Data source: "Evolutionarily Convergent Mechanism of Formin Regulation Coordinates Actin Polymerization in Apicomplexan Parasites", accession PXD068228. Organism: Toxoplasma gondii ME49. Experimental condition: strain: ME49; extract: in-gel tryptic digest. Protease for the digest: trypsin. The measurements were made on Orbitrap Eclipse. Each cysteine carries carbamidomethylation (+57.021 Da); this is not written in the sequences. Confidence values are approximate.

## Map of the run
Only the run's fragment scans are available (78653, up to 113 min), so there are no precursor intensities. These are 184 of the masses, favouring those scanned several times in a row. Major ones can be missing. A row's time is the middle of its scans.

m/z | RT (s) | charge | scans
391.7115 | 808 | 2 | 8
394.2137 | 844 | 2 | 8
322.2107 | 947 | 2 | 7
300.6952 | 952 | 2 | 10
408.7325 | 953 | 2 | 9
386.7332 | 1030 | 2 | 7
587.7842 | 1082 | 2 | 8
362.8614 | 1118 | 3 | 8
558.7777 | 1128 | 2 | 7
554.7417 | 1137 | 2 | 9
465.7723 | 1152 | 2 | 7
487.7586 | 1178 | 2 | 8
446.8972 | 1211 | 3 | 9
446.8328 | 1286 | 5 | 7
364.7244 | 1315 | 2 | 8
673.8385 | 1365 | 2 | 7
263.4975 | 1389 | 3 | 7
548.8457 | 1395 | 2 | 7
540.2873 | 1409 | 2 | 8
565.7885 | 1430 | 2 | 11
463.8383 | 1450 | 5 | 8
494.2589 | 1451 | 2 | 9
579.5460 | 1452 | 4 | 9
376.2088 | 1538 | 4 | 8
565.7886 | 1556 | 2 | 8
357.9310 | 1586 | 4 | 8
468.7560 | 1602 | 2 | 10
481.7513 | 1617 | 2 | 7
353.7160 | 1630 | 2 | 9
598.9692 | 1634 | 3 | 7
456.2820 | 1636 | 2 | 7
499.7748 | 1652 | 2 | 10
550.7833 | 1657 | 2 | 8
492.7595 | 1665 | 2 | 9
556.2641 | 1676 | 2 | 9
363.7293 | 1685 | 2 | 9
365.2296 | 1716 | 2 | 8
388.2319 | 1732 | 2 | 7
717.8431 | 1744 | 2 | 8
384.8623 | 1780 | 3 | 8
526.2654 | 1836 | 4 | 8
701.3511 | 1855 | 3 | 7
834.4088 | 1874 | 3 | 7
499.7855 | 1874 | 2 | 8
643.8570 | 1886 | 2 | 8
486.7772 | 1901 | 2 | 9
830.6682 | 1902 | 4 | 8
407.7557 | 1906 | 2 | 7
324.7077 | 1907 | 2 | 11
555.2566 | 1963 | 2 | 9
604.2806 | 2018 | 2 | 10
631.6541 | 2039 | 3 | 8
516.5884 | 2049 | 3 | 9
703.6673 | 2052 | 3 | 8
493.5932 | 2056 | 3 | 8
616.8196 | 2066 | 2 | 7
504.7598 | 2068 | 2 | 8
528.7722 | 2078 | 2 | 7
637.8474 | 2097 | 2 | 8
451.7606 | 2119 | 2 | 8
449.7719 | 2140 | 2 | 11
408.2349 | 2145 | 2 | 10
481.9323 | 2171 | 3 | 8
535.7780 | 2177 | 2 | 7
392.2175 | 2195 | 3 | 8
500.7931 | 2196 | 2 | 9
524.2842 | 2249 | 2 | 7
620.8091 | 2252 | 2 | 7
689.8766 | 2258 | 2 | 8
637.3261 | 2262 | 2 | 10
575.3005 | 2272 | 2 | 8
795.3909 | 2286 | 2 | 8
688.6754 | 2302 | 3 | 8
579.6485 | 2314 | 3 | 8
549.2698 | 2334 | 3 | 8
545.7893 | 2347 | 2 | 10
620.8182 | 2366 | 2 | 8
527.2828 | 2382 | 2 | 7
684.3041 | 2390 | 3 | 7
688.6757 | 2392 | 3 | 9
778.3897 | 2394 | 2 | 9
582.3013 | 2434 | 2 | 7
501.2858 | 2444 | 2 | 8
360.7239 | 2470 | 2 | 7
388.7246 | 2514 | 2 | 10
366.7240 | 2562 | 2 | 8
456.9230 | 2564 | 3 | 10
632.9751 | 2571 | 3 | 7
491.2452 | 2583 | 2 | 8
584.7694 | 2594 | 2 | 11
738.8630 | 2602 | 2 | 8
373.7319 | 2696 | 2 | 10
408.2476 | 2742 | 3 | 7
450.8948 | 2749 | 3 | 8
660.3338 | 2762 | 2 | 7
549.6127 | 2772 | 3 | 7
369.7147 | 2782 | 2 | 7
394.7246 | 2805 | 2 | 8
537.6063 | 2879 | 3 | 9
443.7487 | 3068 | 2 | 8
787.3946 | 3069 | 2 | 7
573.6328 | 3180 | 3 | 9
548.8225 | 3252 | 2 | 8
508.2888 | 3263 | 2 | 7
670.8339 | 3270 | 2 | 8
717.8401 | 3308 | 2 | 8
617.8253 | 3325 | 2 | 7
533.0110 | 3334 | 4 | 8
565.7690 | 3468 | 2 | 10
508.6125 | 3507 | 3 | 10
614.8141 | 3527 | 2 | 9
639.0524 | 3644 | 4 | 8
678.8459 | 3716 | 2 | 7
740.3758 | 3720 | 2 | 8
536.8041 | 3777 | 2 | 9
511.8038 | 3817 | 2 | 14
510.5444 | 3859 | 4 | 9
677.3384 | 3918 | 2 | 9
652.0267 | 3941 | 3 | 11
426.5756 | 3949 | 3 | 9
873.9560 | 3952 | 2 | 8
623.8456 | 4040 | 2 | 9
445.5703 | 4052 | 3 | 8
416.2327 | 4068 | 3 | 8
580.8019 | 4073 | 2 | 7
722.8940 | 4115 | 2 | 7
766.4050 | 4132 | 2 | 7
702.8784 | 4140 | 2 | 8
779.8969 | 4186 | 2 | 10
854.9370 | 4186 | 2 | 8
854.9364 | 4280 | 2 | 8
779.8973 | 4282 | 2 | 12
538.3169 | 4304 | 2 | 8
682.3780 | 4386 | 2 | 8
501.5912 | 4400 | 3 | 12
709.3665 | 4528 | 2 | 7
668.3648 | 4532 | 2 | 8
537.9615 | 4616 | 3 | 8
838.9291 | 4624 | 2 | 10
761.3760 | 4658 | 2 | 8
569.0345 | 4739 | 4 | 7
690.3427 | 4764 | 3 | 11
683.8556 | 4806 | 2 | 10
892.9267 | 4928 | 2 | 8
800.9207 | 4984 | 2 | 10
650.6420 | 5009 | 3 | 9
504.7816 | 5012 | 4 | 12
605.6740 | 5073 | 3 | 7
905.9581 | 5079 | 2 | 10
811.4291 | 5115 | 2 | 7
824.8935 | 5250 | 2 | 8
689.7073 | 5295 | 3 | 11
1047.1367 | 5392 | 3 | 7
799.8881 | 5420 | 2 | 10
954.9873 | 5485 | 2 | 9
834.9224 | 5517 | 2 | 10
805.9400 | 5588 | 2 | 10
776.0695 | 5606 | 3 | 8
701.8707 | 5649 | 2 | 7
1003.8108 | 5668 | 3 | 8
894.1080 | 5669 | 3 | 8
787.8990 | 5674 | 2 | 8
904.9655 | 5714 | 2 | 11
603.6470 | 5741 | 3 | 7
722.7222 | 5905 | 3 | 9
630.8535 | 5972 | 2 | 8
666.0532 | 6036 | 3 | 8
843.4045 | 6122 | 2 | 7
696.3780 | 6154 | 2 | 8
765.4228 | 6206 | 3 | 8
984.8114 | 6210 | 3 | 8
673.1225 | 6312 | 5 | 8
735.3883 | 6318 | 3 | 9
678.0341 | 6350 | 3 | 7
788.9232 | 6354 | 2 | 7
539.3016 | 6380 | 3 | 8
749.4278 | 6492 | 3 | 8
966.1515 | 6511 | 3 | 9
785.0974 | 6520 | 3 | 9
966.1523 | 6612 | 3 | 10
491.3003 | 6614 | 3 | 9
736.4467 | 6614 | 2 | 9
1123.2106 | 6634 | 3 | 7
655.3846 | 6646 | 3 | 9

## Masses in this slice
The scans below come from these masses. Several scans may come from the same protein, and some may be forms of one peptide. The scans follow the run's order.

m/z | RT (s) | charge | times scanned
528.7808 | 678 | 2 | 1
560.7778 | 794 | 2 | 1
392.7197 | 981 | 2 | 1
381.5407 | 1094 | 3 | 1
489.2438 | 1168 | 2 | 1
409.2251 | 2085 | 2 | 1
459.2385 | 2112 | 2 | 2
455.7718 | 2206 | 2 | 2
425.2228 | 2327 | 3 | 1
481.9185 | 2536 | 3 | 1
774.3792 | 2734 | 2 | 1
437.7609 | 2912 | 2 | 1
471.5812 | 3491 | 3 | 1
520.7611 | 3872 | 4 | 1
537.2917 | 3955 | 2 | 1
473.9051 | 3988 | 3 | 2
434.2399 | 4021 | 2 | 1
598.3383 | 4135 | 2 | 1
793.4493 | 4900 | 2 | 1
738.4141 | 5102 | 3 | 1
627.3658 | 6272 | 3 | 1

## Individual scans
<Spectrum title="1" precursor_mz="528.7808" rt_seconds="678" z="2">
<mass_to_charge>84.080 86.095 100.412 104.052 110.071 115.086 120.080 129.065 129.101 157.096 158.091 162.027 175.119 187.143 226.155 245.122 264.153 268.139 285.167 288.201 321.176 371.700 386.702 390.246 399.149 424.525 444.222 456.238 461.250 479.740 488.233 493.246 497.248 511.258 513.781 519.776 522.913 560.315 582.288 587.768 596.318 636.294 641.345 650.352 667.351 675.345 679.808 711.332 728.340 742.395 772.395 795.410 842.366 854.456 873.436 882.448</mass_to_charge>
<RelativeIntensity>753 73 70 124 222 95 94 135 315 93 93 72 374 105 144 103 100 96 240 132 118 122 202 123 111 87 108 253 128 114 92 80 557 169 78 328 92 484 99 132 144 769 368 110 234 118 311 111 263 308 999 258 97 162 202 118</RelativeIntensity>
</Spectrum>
Interpreted peaks: 175.119: y1, 461.250: y4, 560.315: y5, 675.345: y6, 772.395: y7, 386.702: y7²⁺, 129.065: b2, 285.167: b3, 497.248: b5, 596.318: b6, 667.351: b7, 795.410: b8, 882.448: b9, 158.091: y1-NH3, 245.122: y2-NH3, 444.222: y4-NH3, 456.238: y8-NH3²⁺, 268.139: b3-NH3, 519.776: precursor-H2O²⁺
Sequence: GARPDVAQSR, probability 99%

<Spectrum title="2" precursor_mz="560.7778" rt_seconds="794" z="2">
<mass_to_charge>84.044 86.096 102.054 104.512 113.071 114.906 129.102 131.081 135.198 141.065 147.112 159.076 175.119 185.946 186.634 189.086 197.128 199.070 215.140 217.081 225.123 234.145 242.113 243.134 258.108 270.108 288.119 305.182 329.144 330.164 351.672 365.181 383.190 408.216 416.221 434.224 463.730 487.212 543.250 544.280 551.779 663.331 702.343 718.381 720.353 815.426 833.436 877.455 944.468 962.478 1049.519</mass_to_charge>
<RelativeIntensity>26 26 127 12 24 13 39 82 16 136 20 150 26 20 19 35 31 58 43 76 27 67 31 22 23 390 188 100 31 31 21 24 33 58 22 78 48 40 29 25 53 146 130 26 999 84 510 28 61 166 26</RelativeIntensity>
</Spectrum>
Interpreted peaks: 147.112: y1, 234.145: y2, 305.182: y3, 434.224: y4, 663.331: y6, 720.353: y7, 833.436: y8, 962.478: y9, 1049.519: y10, 159.076: b2, 288.119: b3, 129.102: y1-H2O, 702.343: y7-H2O, 351.672: y7-H2O²⁺, 815.426: y8-H2O, 408.216: y8-H2O²⁺, 944.468: y9-H2O, 141.065: b2-H2O, 270.108: b3-H2O, 383.190: b4-H2O, 131.081: a2, 189.086: SE-CO internal, 199.070: SE-H2O internal, 215.140: EL-CO internal, 217.081: SE internal, 225.123: EL-H2O internal, 243.134: EL internal, 258.108: QE internal, 329.144: QEA internal, 330.164: SEL internal, 84.044: imm(E-H2O), 86.096: imm(L/I), 102.054: imm(E)
Sequence: ASELGTQEASK, probability 99%

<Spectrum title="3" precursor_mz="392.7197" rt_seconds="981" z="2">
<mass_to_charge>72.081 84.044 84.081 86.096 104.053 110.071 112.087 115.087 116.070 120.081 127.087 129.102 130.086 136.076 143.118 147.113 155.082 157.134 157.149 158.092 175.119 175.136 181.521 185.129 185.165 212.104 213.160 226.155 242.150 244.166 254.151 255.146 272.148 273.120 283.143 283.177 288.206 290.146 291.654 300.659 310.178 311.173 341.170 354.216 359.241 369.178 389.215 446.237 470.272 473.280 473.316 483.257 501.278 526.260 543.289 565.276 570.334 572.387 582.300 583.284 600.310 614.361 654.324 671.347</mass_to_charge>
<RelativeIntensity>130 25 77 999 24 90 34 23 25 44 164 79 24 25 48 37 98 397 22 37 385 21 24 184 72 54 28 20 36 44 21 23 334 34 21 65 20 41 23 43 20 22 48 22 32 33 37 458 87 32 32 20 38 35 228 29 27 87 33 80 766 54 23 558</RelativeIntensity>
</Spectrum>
Interpreted peaks: 175.119: y1, 290.146: y2, 389.215: y3, 446.237: y4, 543.289: y5, 272.148: y5²⁺, 600.310: y6, 300.659: y6²⁺, 671.347: y7, 185.129: b2, 242.150: b3, 158.092: y1-NH3, 273.120: y2-NH3, 526.260: y5-NH3, 582.300: y6-H2O, 583.284: y6-NH3, 291.654: y6-H2O²⁺, 654.324: y7-NH3, 157.134: a2, 127.087: GP-CO internal, 155.082: GP internal, 212.104: GPG internal, 254.151: PGV internal, 311.173: GPGV internal, 369.178: PGVD internal, 72.081: imm(V), 86.096: imm(L/I), 112.087: imm(R-NH3)
Sequence: LAGPGVDR, probability 99%

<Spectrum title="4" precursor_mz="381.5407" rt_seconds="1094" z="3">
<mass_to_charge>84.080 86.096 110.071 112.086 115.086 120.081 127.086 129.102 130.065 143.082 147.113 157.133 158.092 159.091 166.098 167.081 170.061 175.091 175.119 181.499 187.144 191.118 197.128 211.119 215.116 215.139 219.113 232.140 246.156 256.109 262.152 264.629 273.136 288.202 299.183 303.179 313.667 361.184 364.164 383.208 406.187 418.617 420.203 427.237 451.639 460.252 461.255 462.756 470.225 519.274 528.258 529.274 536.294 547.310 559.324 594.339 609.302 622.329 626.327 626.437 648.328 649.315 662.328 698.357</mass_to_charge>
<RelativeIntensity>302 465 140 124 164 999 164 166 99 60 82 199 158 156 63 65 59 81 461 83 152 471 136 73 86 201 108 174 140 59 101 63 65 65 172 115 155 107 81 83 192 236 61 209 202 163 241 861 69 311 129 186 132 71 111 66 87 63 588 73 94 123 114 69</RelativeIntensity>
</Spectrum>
Interpreted peaks: 175.119: y1, 232.140: y2, 303.179: y3, 529.274: y5, 626.327: y6, 313.667: y6²⁺, 427.237: y8²⁺, 462.756: y9²⁺, 536.294: y10²⁺, 219.113: b2, 361.184: b4, 158.092: y1-NH3, 215.116: y2-NH3, 609.302: y6-NH3, 383.208: y7-NH3²⁺, 191.118: a2, 262.152: a3, 115.086: AA-CO internal, 143.082: AA internal, 299.183: AAR internal, 112.086: imm(R-NH3), 120.081: imm(F)
Sequence: AFAARPPEAGR, probability 99%

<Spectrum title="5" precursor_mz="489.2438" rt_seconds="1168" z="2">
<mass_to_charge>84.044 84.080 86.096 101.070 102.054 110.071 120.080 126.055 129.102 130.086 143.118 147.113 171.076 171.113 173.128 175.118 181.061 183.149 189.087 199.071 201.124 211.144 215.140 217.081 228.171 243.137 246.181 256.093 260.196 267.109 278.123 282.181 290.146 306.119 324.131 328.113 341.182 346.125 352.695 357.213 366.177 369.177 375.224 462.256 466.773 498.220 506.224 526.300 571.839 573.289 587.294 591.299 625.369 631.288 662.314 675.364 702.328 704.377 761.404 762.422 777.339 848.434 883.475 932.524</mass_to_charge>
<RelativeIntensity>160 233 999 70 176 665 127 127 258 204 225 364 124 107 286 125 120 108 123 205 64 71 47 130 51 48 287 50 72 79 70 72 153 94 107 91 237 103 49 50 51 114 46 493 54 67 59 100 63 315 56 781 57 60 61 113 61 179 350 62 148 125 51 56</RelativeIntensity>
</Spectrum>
Interpreted peaks: 147.113: y1, 246.181: y2, 375.224: y3, 462.256: y4, 591.299: y5, 704.377: y6, 352.695: y6²⁺, 761.404: y7, 848.434: y8, 217.081: b2, 129.102: y1-H2O, 130.086: y1-NH3, 228.171: y2-H2O, 357.213: y3-H2O, 573.289: y5-H2O, 199.071: b2-H2O, 256.093: b3-H2O, 369.177: b4-H2O, 498.220: b5-H2O, 102.054: a1, 189.087: a2, 143.118: GL-CO internal, 171.113: GL internal, 328.113: ESE-H2O internal, 346.125: ESE internal, 84.044: imm(E-H2O), 84.080: imm(K-NH3), 86.096: imm(L/I)
Sequence: ESGLESEVK, probability 99%
Apparently also in the isolation window: EGHPLAVHVHELK (3+, m/z 489.27): 260.196: y2, 324.131: b3, 526.300: y4, 625.369: y5, 762.422: y6, 932.524: y8

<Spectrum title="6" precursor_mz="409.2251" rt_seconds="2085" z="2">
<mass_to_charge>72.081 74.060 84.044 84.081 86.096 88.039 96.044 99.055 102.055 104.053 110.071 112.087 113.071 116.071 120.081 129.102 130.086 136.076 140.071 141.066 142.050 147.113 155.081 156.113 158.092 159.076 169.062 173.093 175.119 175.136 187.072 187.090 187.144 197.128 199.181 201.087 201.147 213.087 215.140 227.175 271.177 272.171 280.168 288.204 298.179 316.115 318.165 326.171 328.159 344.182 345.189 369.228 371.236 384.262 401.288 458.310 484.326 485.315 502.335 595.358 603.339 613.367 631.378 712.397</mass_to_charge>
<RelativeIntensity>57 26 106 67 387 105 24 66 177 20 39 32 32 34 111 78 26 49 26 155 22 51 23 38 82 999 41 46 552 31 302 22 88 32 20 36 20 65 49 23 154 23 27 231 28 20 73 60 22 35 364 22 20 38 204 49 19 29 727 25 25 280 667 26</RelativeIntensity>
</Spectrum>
Interpreted peaks: 175.119: y1, 288.204: y2, 401.288: y3, 502.335: y4, 631.378: y5, 187.072: b2, 316.115: b3, 158.092: y1-NH3, 271.177: y2-NH3, 384.262: y3-NH3, 484.326: y4-H2O, 613.367: y5-H2O, 169.062: b2-H2O, 88.039: a1, 159.076: a2, 173.093: AE-CO internal, 187.144: TL-CO internal, 197.128: TL-H2O internal, 199.181: LL-CO internal, 201.087: AE internal, 215.140: TL internal, 227.175: LL internal, 326.171: ETL-H2O internal, 344.182: ETL internal, 74.060: imm(T), 84.044: imm(E-H2O), 86.096: imm(L/I), 102.055: imm(E), 112.087: imm(R-NH3)
Sequence: DAETLLR, probability 99%

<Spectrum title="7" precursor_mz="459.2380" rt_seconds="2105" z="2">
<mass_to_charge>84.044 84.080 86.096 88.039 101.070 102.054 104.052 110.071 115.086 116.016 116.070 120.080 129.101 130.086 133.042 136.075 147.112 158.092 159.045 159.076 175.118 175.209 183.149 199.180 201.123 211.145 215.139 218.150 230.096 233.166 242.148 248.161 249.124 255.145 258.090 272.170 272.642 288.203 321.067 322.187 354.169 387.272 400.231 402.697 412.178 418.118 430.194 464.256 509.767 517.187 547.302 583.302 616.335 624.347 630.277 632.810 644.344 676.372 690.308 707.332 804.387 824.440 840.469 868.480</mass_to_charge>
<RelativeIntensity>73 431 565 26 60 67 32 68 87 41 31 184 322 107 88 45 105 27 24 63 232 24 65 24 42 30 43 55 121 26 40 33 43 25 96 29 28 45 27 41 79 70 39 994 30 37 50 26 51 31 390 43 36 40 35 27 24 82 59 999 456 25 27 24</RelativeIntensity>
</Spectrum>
Interpreted peaks: 175.118: y1, 288.203: y2, 387.272: y3, 547.302: y4, 707.332: y5, 354.169: y5²⁺, 804.387: y6, 402.697: y6²⁺, 211.145: b2, 630.277: b5, 158.092: y1-NH3, 690.308: y5-NH3, 183.149: a2, 230.096: PC-CO internal, 258.090: PC internal, 321.067: CC internal, 418.118: PCC internal, 517.187: PCCV internal, 86.096: imm(L/I), 133.042: imm(C(cam))
Sequence: LPCCVLR, probability 99%

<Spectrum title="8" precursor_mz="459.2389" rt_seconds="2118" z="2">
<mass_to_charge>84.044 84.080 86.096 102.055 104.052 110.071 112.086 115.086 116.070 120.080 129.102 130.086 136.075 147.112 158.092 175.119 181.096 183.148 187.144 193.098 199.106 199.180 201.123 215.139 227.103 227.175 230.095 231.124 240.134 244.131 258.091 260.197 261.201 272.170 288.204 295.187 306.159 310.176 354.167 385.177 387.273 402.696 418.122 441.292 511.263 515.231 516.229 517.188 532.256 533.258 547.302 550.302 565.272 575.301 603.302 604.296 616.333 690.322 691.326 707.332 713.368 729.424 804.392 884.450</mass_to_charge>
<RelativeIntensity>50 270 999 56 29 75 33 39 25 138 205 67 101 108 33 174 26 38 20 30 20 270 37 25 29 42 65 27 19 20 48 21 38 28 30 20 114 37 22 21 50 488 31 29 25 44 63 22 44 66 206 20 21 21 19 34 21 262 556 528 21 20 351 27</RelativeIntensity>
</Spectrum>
The same precursor as scan 7 and at about the same time. Shared peaks include that scan's y1, y2, y3, y4, y5, y5²⁺, y6 and y6²⁺.
Interpreted peaks: 175.119: y1, 288.204: y2, 387.273: y3, 547.302: y4, 707.332: y5, 354.167: y5²⁺, 804.392: y6, 402.696: y6²⁺, 158.092: y1-NH3, 183.148: a2, 230.095: PC-CO internal, 258.091: PC internal, 418.122: PCC internal, 517.188: PCCV internal, 86.096: imm(L/I), 112.086: imm(R-NH3)
Sequence: LPCCVLR, probability 99%

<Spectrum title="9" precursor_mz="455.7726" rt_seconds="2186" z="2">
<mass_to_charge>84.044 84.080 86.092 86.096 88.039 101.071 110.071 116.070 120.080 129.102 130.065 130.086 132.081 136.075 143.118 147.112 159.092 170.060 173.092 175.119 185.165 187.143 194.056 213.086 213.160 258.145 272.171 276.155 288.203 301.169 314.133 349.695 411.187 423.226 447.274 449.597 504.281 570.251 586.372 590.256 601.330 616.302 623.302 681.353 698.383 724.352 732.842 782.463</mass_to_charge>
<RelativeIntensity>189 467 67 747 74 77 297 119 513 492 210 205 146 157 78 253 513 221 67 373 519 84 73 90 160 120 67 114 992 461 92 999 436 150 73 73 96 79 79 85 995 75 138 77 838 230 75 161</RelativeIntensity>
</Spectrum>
Interpreted peaks: 175.119: y1, 288.203: y2, 504.281: y4, 601.330: y5, 301.169: y5²⁺, 698.383: y6, 349.695: y6²⁺, 213.160: b2, 681.353: y6-NH3, 185.165: a2, 314.133: PTD internal, 411.187: PPTD internal, 86.096: imm(L/I), 88.039: imm(D)
Sequence: VLPPTDIR, probability 99%

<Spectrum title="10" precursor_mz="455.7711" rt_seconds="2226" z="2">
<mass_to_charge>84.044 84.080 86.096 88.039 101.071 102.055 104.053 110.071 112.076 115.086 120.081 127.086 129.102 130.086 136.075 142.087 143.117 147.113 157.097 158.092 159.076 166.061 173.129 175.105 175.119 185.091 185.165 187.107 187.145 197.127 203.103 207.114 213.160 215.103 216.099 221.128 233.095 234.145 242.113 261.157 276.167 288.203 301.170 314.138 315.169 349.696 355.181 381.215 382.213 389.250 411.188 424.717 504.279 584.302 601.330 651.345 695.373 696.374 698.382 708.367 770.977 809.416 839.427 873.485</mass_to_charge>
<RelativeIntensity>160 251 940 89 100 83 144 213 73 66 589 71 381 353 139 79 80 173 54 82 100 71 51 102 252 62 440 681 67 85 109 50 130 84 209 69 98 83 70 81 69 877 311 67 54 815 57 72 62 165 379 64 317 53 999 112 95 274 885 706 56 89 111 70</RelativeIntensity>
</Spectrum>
Same precursor as scan 9. Recurring here: scan 9's b2, y1, y2, y4, y5, y5²⁺, y6 and y6²⁺.
Interpreted peaks: 175.119: y1, 288.203: y2, 504.279: y4, 601.330: y5, 301.170: y5²⁺, 698.382: y6, 349.696: y6²⁺, 213.160: b2, 158.092: y1-NH3, 584.302: y5-NH3, 185.165: a2, 411.188: PPTD internal, 86.096: imm(L/I), 88.039: imm(D)
Sequence: VLPPTDIR, probability 99%

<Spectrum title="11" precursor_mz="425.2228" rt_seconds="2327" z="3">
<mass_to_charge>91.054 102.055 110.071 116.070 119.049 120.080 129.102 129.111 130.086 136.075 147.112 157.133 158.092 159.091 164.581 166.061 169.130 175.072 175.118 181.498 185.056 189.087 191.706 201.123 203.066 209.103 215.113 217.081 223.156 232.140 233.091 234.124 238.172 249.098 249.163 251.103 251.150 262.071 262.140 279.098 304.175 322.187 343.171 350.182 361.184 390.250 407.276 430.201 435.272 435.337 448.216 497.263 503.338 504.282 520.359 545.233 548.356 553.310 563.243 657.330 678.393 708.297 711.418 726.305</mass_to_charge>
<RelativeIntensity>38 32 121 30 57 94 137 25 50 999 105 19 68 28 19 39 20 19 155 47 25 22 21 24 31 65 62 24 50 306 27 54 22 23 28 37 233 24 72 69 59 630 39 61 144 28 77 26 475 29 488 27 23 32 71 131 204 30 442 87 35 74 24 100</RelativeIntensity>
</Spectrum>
Interpreted peaks: 175.118: y1, 232.140: y2, 361.184: y3, 448.216: y4, 563.243: y5, 726.305: y6, 251.150: b2, 322.187: b3, 435.272: b4, 548.356: b5, 711.418: b6, 158.092: y1-NH3, 215.113: y2-NH3, 343.171: y3-H2O, 430.201: y4-H2O, 545.233: y5-H2O, 708.297: y6-H2O, 304.175: b3-H2O, 223.156: a2, 407.276: a4, 520.359: a5, 175.072: DS-CO internal, 185.056: DS-H2O internal, 189.087: SE-CO internal, 203.066: DS internal, 209.103: HA internal, 217.081: SE internal, 251.103: YD-CO internal, 279.098: YD internal, 102.055: imm(E), 110.071: imm(H), 136.075: imm(Y)
Sequence: LHALLYDSEGR, probability 99%

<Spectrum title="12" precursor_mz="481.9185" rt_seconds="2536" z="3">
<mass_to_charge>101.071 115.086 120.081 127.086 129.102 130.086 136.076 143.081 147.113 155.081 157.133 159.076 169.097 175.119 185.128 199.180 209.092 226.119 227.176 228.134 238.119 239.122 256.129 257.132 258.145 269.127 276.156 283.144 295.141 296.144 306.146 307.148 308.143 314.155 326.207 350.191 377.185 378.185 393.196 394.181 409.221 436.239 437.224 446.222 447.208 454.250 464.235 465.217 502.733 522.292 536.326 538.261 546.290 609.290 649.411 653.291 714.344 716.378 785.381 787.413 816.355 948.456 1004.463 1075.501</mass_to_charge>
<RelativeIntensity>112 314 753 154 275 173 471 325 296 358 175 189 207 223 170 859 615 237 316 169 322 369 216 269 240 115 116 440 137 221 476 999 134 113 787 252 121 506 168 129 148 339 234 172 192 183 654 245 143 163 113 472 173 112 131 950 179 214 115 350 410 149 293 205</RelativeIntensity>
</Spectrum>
Interpreted peaks: 147.113: y1, 276.156: y2, 522.292: y4, 716.378: y6, 787.413: y7, 1004.463: y9, 502.733: y9²⁺, 1075.501: y10, 538.261: y10²⁺, 609.290: y12²⁺, 227.176: b2, 129.102: y1-H2O, 130.086: y1-NH3, 258.145: y2-H2O, 465.217: y8-H2O²⁺, 199.180: a2, 120.081: imm(F)
Sequence: LLAAAGCAGHFVEK, probability 99%

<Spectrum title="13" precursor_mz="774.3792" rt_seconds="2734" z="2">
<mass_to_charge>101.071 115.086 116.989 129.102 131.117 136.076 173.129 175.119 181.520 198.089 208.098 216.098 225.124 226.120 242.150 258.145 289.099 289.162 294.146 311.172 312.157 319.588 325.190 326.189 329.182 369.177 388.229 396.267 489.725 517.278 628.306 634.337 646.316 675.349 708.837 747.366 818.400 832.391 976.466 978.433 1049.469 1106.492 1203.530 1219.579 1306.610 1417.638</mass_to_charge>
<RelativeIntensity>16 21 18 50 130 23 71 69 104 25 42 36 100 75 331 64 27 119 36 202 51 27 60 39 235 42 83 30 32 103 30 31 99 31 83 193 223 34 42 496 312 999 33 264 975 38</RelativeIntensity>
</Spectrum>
Interpreted peaks: 175.119: y1, 289.162: y3, 388.229: y4, 517.278: y5, 646.316: y6, 747.366: y7, 818.400: y8, 978.433: y9, 489.725: y9²⁺, 1049.469: y10, 1106.492: y11, 1219.579: y12, 1306.610: y13, 242.150: b2, 329.182: b3, 628.306: y6-H2O, 1417.638: y14-NH3, 708.837: y14-H2O²⁺, 225.124: b2-NH3, 311.172: b3-H2O, 312.157: b3-NH3, 198.089: QS-H2O internal, 216.098: QS internal, 258.145: SLG internal, 289.099: GAC internal, 101.071: imm(Q)
Sequence: LQSLGACATEEVGGR, probability 99%

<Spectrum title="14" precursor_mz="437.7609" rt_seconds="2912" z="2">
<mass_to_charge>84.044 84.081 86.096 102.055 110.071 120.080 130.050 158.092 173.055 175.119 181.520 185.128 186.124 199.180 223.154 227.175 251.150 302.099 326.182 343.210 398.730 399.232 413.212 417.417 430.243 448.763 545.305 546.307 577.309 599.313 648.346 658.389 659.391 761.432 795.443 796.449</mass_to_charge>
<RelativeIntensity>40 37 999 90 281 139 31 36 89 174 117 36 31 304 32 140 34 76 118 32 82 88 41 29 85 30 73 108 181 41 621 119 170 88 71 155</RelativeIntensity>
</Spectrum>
Interpreted peaks: 175.119: y1, 343.210: y3, 430.243: y4, 577.309: y5, 648.346: y6, 761.432: y7, 227.175: b2, 158.092: y1-NH3, 326.182: y3-NH3, 413.212: y4-NH3, 199.180: a2, 185.128: LA internal, 86.096: imm(L/I), 120.080: imm(F)
Sequence: LLAFSPAR, probability 99%

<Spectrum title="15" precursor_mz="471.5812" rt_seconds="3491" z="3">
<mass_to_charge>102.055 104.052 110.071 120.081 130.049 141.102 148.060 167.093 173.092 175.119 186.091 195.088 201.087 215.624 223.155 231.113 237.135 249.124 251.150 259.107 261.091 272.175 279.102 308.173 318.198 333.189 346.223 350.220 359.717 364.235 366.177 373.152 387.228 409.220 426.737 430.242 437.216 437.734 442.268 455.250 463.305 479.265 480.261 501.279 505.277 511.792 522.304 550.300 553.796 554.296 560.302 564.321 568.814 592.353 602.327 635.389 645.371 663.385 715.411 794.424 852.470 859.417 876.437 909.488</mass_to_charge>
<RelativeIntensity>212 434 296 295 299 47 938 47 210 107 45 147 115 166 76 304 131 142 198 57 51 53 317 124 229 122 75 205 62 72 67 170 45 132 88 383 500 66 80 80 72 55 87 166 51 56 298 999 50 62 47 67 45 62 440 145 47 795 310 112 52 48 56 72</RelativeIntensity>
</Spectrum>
Interpreted peaks: 175.119: y1, 333.189: y3, 430.242: y4, 215.624: y4²⁺, 501.279: y5, 602.327: y6, 715.411: y7, 852.470: y8, 426.737: y8²⁺, 909.488: y9, 455.250: y9²⁺, 511.792: y10²⁺, 568.814: y11²⁺, 560.302: y11-NH3²⁺, 259.107: b2-H2O, 373.152: b3-H2O, 102.055: a1, 249.124: a2, 308.173: LGH internal, 409.220: GHLT internal, 110.071: imm(H), 120.081: imm(F)
Sequence: EFNLGHLTAPTGR, probability 99%

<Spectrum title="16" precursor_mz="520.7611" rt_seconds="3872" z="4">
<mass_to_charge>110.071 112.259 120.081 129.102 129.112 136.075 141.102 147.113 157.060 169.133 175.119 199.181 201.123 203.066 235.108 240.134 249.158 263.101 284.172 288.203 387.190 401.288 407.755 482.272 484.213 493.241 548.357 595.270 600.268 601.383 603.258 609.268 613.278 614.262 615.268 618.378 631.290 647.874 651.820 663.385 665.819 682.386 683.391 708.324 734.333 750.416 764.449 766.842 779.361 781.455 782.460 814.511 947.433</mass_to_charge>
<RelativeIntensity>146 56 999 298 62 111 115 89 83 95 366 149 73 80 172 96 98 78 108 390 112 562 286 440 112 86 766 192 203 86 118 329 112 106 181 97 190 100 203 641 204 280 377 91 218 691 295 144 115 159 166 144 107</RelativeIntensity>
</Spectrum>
Interpreted peaks: 175.119: y1, 288.203: y2, 401.288: y3, 548.357: y4, 663.385: y5, 750.416: y6, 387.190: b3, 603.258: b5, 609.268: b12²⁺, 766.842: b15²⁺, 240.134: b2-H2O, 600.268: b12-H2O²⁺, 201.123: LS internal, 203.066: SD internal, 235.108: DF-CO internal, 263.101: DF internal, 120.081: imm(F)
Sequence: KEESEGGKADGELSDFLLR, probability 99%
Apparently also in the isolation window: APGSGNFFVSLPTHK (3+, m/z 520.27): 147.113: y1, 284.172: y2, 482.272: y4, 484.213: b6, 682.386: y6, 781.455: y7

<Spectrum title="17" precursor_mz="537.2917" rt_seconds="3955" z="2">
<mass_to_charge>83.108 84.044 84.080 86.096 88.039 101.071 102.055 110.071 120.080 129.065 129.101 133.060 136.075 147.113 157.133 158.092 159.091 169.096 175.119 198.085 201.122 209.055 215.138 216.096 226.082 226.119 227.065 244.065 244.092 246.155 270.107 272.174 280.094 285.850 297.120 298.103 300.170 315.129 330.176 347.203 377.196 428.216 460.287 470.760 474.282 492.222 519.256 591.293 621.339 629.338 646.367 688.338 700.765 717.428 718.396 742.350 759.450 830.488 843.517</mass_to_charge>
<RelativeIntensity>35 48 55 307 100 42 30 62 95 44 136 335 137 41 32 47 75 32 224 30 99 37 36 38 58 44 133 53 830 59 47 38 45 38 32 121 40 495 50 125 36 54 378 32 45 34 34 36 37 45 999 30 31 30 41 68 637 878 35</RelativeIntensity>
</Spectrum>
Interpreted peaks: 175.119: y1, 246.155: y2, 347.203: y3, 460.287: y4, 646.367: y5, 759.450: y6, 830.488: y7, 244.092: b2, 315.129: b3, 428.216: b4, 158.092: y1-NH3, 330.176: y3-NH3, 629.338: y5-NH3, 226.082: b2-H2O, 227.065: b2-NH3, 297.120: b3-H2O, 298.103: b3-NH3, 88.039: a1, 216.096: a2, 215.138: LT internal, 272.174: LW-CO internal, 300.170: LW internal, 84.044: imm(Q-NH3), 86.096: imm(L/I), 101.071: imm(Q), 159.091: imm(W)
Sequence: DQALWLTAR, probability 99%

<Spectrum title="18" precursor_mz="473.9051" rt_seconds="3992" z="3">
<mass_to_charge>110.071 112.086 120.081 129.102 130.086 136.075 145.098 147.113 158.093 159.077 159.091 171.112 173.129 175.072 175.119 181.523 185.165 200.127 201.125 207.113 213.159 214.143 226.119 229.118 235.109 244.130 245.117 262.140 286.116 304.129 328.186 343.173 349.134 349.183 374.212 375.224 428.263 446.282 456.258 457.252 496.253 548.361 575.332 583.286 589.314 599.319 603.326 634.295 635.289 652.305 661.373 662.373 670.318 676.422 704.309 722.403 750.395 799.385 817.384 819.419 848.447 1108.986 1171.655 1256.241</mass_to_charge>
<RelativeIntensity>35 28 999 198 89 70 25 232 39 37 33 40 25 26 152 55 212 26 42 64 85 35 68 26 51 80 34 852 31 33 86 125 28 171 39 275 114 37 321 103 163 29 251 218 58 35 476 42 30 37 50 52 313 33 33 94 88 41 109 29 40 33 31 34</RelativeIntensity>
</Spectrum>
Interpreted peaks: 175.119: y1, 349.183: y3, 496.253: y4, 583.286: y5, 670.318: y6, 817.384: y7, 343.173: b3, 456.258: b4, 603.326: b5, 750.395: b6, 158.093: y1-NH3, 652.305: y6-H2O, 819.419: b7-H2O, 428.263: a4, 575.332: a5, 722.403: a6, 175.072: SS internal, 207.113: FS-CO internal, 235.109: FS internal, 112.086: imm(R-NH3), 120.081: imm(F)
Sequence: RGELFFSSFSSR, probability 99%

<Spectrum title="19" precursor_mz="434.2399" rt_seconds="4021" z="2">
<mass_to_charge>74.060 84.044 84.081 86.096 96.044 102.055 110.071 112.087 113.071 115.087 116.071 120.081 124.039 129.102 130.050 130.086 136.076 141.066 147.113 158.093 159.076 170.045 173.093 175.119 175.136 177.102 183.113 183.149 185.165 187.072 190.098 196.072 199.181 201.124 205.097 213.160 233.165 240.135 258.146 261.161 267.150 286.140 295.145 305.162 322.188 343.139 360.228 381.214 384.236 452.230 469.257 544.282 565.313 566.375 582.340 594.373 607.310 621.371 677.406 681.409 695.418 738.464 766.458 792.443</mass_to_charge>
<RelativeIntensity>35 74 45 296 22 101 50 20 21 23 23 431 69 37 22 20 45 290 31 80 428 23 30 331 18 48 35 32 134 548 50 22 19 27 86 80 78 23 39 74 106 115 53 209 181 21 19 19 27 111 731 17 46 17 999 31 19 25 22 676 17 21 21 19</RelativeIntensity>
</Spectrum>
Interpreted peaks: 175.119: y1, 322.188: y2, 469.257: y3, 582.340: y4, 681.409: y5, 187.072: b2, 286.140: b3, 158.093: y1-NH3, 305.162: y2-NH3, 452.230: y3-NH3, 565.313: y4-NH3, 792.443: y6-H2O, 381.214: b4-H2O, 159.076: a2, 258.146: a3, 185.165: VL-CO internal, 213.160: VL internal, 233.165: LF-CO internal, 261.161: LF internal, 267.150: FF-CO internal, 295.145: FF internal, 360.228: VLF internal, 84.044: imm(E-H2O), 86.096: imm(L/I), 102.055: imm(E), 112.087: imm(R-NH3), 120.081: imm(F)
Sequence: GEVLFFR, probability 99%

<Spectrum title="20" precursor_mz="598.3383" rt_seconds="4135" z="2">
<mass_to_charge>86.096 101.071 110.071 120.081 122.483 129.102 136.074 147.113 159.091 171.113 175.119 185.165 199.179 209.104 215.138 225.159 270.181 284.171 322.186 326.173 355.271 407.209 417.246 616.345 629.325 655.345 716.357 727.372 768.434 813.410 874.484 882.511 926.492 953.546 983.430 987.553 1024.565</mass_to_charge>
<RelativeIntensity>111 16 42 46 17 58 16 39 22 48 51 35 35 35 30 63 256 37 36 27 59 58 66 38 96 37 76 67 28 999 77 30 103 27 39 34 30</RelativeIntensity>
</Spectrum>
Interpreted peaks: 175.119: y1, 417.246: y3, 629.325: y5, 716.357: y6, 813.410: y7, 407.209: y7²⁺, 926.492: y8, 171.113: b2, 270.181: b3, 326.173: PDL internal, 86.096: imm(L/I)
Sequence: LGVLPSPDLER, probability 99%

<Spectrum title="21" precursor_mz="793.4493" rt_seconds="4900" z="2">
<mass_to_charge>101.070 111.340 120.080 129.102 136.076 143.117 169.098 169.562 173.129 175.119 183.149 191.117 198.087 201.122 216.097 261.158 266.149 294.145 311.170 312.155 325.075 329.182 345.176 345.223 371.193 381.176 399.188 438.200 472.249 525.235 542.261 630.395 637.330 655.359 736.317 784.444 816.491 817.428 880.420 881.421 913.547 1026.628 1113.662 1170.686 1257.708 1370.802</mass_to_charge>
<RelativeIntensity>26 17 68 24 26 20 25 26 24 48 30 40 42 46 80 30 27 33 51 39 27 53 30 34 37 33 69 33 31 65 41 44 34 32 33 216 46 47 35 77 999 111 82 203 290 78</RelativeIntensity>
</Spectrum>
Interpreted peaks: 175.119: y1, 345.223: y3, 630.395: y6, 816.491: y8, 913.547: y9, 1026.628: y10, 1113.662: y11, 1170.686: y12, 1257.708: y13, 1370.802: y14, 216.097: b2, 329.182: b3, 198.087: b2-H2O, 311.170: b3-H2O, 312.155: b3-NH3, 399.188: b4-NH3, 542.261: b6-H2O, 101.070: a1, 784.444: precursor-H2O²⁺, 173.129: SL-CO internal, 201.122: SL internal, 345.176: SLSG internal, 371.193: PSVS internal
Sequence: QSLSGSLPSVSVVGLR, probability 99%

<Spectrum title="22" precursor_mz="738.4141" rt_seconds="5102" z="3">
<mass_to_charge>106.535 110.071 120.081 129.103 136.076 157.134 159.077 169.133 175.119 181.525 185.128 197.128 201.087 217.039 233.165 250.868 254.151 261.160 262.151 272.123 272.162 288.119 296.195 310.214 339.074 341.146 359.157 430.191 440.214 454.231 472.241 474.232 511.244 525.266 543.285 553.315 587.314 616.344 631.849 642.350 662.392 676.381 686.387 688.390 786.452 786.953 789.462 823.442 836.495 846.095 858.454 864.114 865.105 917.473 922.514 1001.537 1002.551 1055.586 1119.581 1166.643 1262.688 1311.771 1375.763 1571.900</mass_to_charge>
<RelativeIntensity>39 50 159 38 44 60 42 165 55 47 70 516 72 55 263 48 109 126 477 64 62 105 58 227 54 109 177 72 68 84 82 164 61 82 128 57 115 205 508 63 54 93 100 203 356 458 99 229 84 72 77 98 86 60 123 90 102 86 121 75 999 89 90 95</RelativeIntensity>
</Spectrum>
Interpreted peaks: 175.119: y1, 262.151: y2, 474.232: y4, 587.314: y5, 686.387: y6, 823.442: y7, 922.514: y8, 1262.688: y12, 631.849: y12²⁺, 1375.763: y13, 688.390: y13²⁺, 1571.900: y15, 786.452: y15²⁺, 185.128: b2, 272.162: b3, 472.241: b5, 543.285: b6, 642.350: b7, 254.151: b3-H2O, 454.231: b5-H2O, 525.266: b6-H2O, 157.134: a2, 159.077: AS internal, 169.133: VP-CO internal, 197.128: VP internal, 201.087: AE internal, 272.123: AEA internal, 288.119: SAE internal, 310.214: PVL internal, 359.157: ASAE internal, 110.071: imm(H), 786.953: y15²⁺ M+1
Sequence: LASAEAVPVLPGSVVHVLPDSR, probability 99%

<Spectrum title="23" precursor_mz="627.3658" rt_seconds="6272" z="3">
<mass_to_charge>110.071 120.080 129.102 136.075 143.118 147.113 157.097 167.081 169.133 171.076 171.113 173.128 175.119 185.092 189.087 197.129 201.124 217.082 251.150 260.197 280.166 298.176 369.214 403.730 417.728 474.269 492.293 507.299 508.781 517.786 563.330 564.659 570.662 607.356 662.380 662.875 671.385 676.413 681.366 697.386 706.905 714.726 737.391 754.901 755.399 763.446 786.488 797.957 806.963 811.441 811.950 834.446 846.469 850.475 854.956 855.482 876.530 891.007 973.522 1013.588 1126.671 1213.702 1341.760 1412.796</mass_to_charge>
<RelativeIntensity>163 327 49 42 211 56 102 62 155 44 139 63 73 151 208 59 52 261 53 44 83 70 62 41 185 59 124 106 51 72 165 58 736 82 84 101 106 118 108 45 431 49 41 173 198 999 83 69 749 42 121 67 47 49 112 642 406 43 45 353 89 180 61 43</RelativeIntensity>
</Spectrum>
Interpreted peaks: 175.119: y1, 492.293: y4, 563.330: y5, 676.413: y6, 763.446: y7, 876.530: y8, 1013.588: y9, 507.299: y9²⁺, 1126.671: y10, 1213.702: y11, 607.356: y11²⁺, 1341.760: y12, 671.385: y12²⁺, 1412.796: y13, 706.905: y13²⁺, 806.963: y15²⁺, 855.482: y16²⁺, 570.662: y16³⁺, 891.007: y17²⁺, 171.113: b2, 662.380: y12-H2O²⁺, 662.875: y12-NH3²⁺, 797.957: y15-H2O²⁺, 143.118: a2, 157.097: PS-CO internal, 167.081: PS-H2O internal, 173.128: SL-CO internal, 185.092: PS internal, 201.124: SL internal, 251.150: LH internal, 280.166: PSL-H2O internal, 298.176: PSL internal, 369.214: APSL internal, 110.071: imm(H), 120.080: imm(F)
Sequence: VAPSLAQSLHLSLAGLFR, probability 99%

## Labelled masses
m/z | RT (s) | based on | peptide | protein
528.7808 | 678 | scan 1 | GARPDVAQSR | NUP210 Ig-like domain-containing protein (S8GJZ6)
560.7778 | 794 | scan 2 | ASELGTQEASK | NUP210 Ig-like domain-containing protein (S8GJZ6)
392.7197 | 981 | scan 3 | LAGPGVDR | NUP210 Ig-like domain-containing protein (S8GJZ6)
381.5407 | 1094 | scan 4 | AFAARPPEAGR | NUP210 Ig-like domain-containing protein (S8GJZ6)
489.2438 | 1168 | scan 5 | ESGLESEVK | NUP210 Ig-like domain-containing protein (S8GJZ6)
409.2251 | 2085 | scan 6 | DAETLLR | NUP210 Ig-like domain-containing protein (S8GJZ6)
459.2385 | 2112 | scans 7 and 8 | LPCCVLR | NUP210 Ig-like domain-containing protein (S8GJZ6)
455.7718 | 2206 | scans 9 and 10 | VLPPTDIR | NUP210 Ig-like domain-containing protein (S8GJZ6)
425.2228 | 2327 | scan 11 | LHALLYDSEGR | NUP210 Ig-like domain-containing protein (S8GJZ6)
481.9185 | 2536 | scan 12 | LLAAAGCAGHFVEK | NUP210 Ig-like domain-containing protein (S8GJZ6)
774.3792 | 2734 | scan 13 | LQSLGACATEEVGGR | NUP210 Ig-like domain-containing protein (S8GJZ6)
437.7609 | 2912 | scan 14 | LLAFSPAR | NUP210 Ig-like domain-containing protein (S8GJZ6)
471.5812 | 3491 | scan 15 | EFNLGHLTAPTGR | NUP210 Ig-like domain-containing protein (S8GJZ6)
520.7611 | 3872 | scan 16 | KEESEGGKADGELSDFLLR | NUP210 Ig-like domain-containing protein (S8GJZ6)
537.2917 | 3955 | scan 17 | DQALWLTAR | NUP210 Ig-like domain-containing protein (S8GJZ6)
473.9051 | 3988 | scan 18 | RGELFFSSFSSR | NUP210 Ig-like domain-containing protein (S8GJZ6)
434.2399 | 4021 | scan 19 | GEVLFFR | NUP210 Ig-like domain-containing protein (S8GJZ6)
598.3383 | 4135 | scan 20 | LGVLPSPDLER | NUP210 Ig-like domain-containing protein (S8GJZ6)
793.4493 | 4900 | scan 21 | QSLSGSLPSVSVVGLR | NUP210 Ig-like domain-containing protein (S8GJZ6)
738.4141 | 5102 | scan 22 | LASAEAVPVLPGSVVHVLPDSR | NUP210 Ig-like domain-containing protein (S8GJZ6)
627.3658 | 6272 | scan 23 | VAPSLAQSLHLSLAGLFR | NUP210 Ig-like domain-containing protein (S8GJZ6)

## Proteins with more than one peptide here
- Scans 1, 2, 3, 4, 5, 6, 7, 8, 9, 10, 11, 12, 13, 14, 15, 16, 17, 18, 19, 20, 21, 22 and 23: 21 peptides of NUP210 Ig-like domain-containing protein (TGME49_297745, S8GJZ6). These scans cover residues 2235-2266, 2341-2356, 2477-2483, 2511-2519, 2558-2568, 2581-2589, 2627-2634, 2709-2730, 2808-2825, 2914-2932, 3120-3130, 3135-3145, 3148-3161, 3191-3217, 3240-3246, 3414-3421, 3434-3440 and 3457-3466 of its 3867 residues.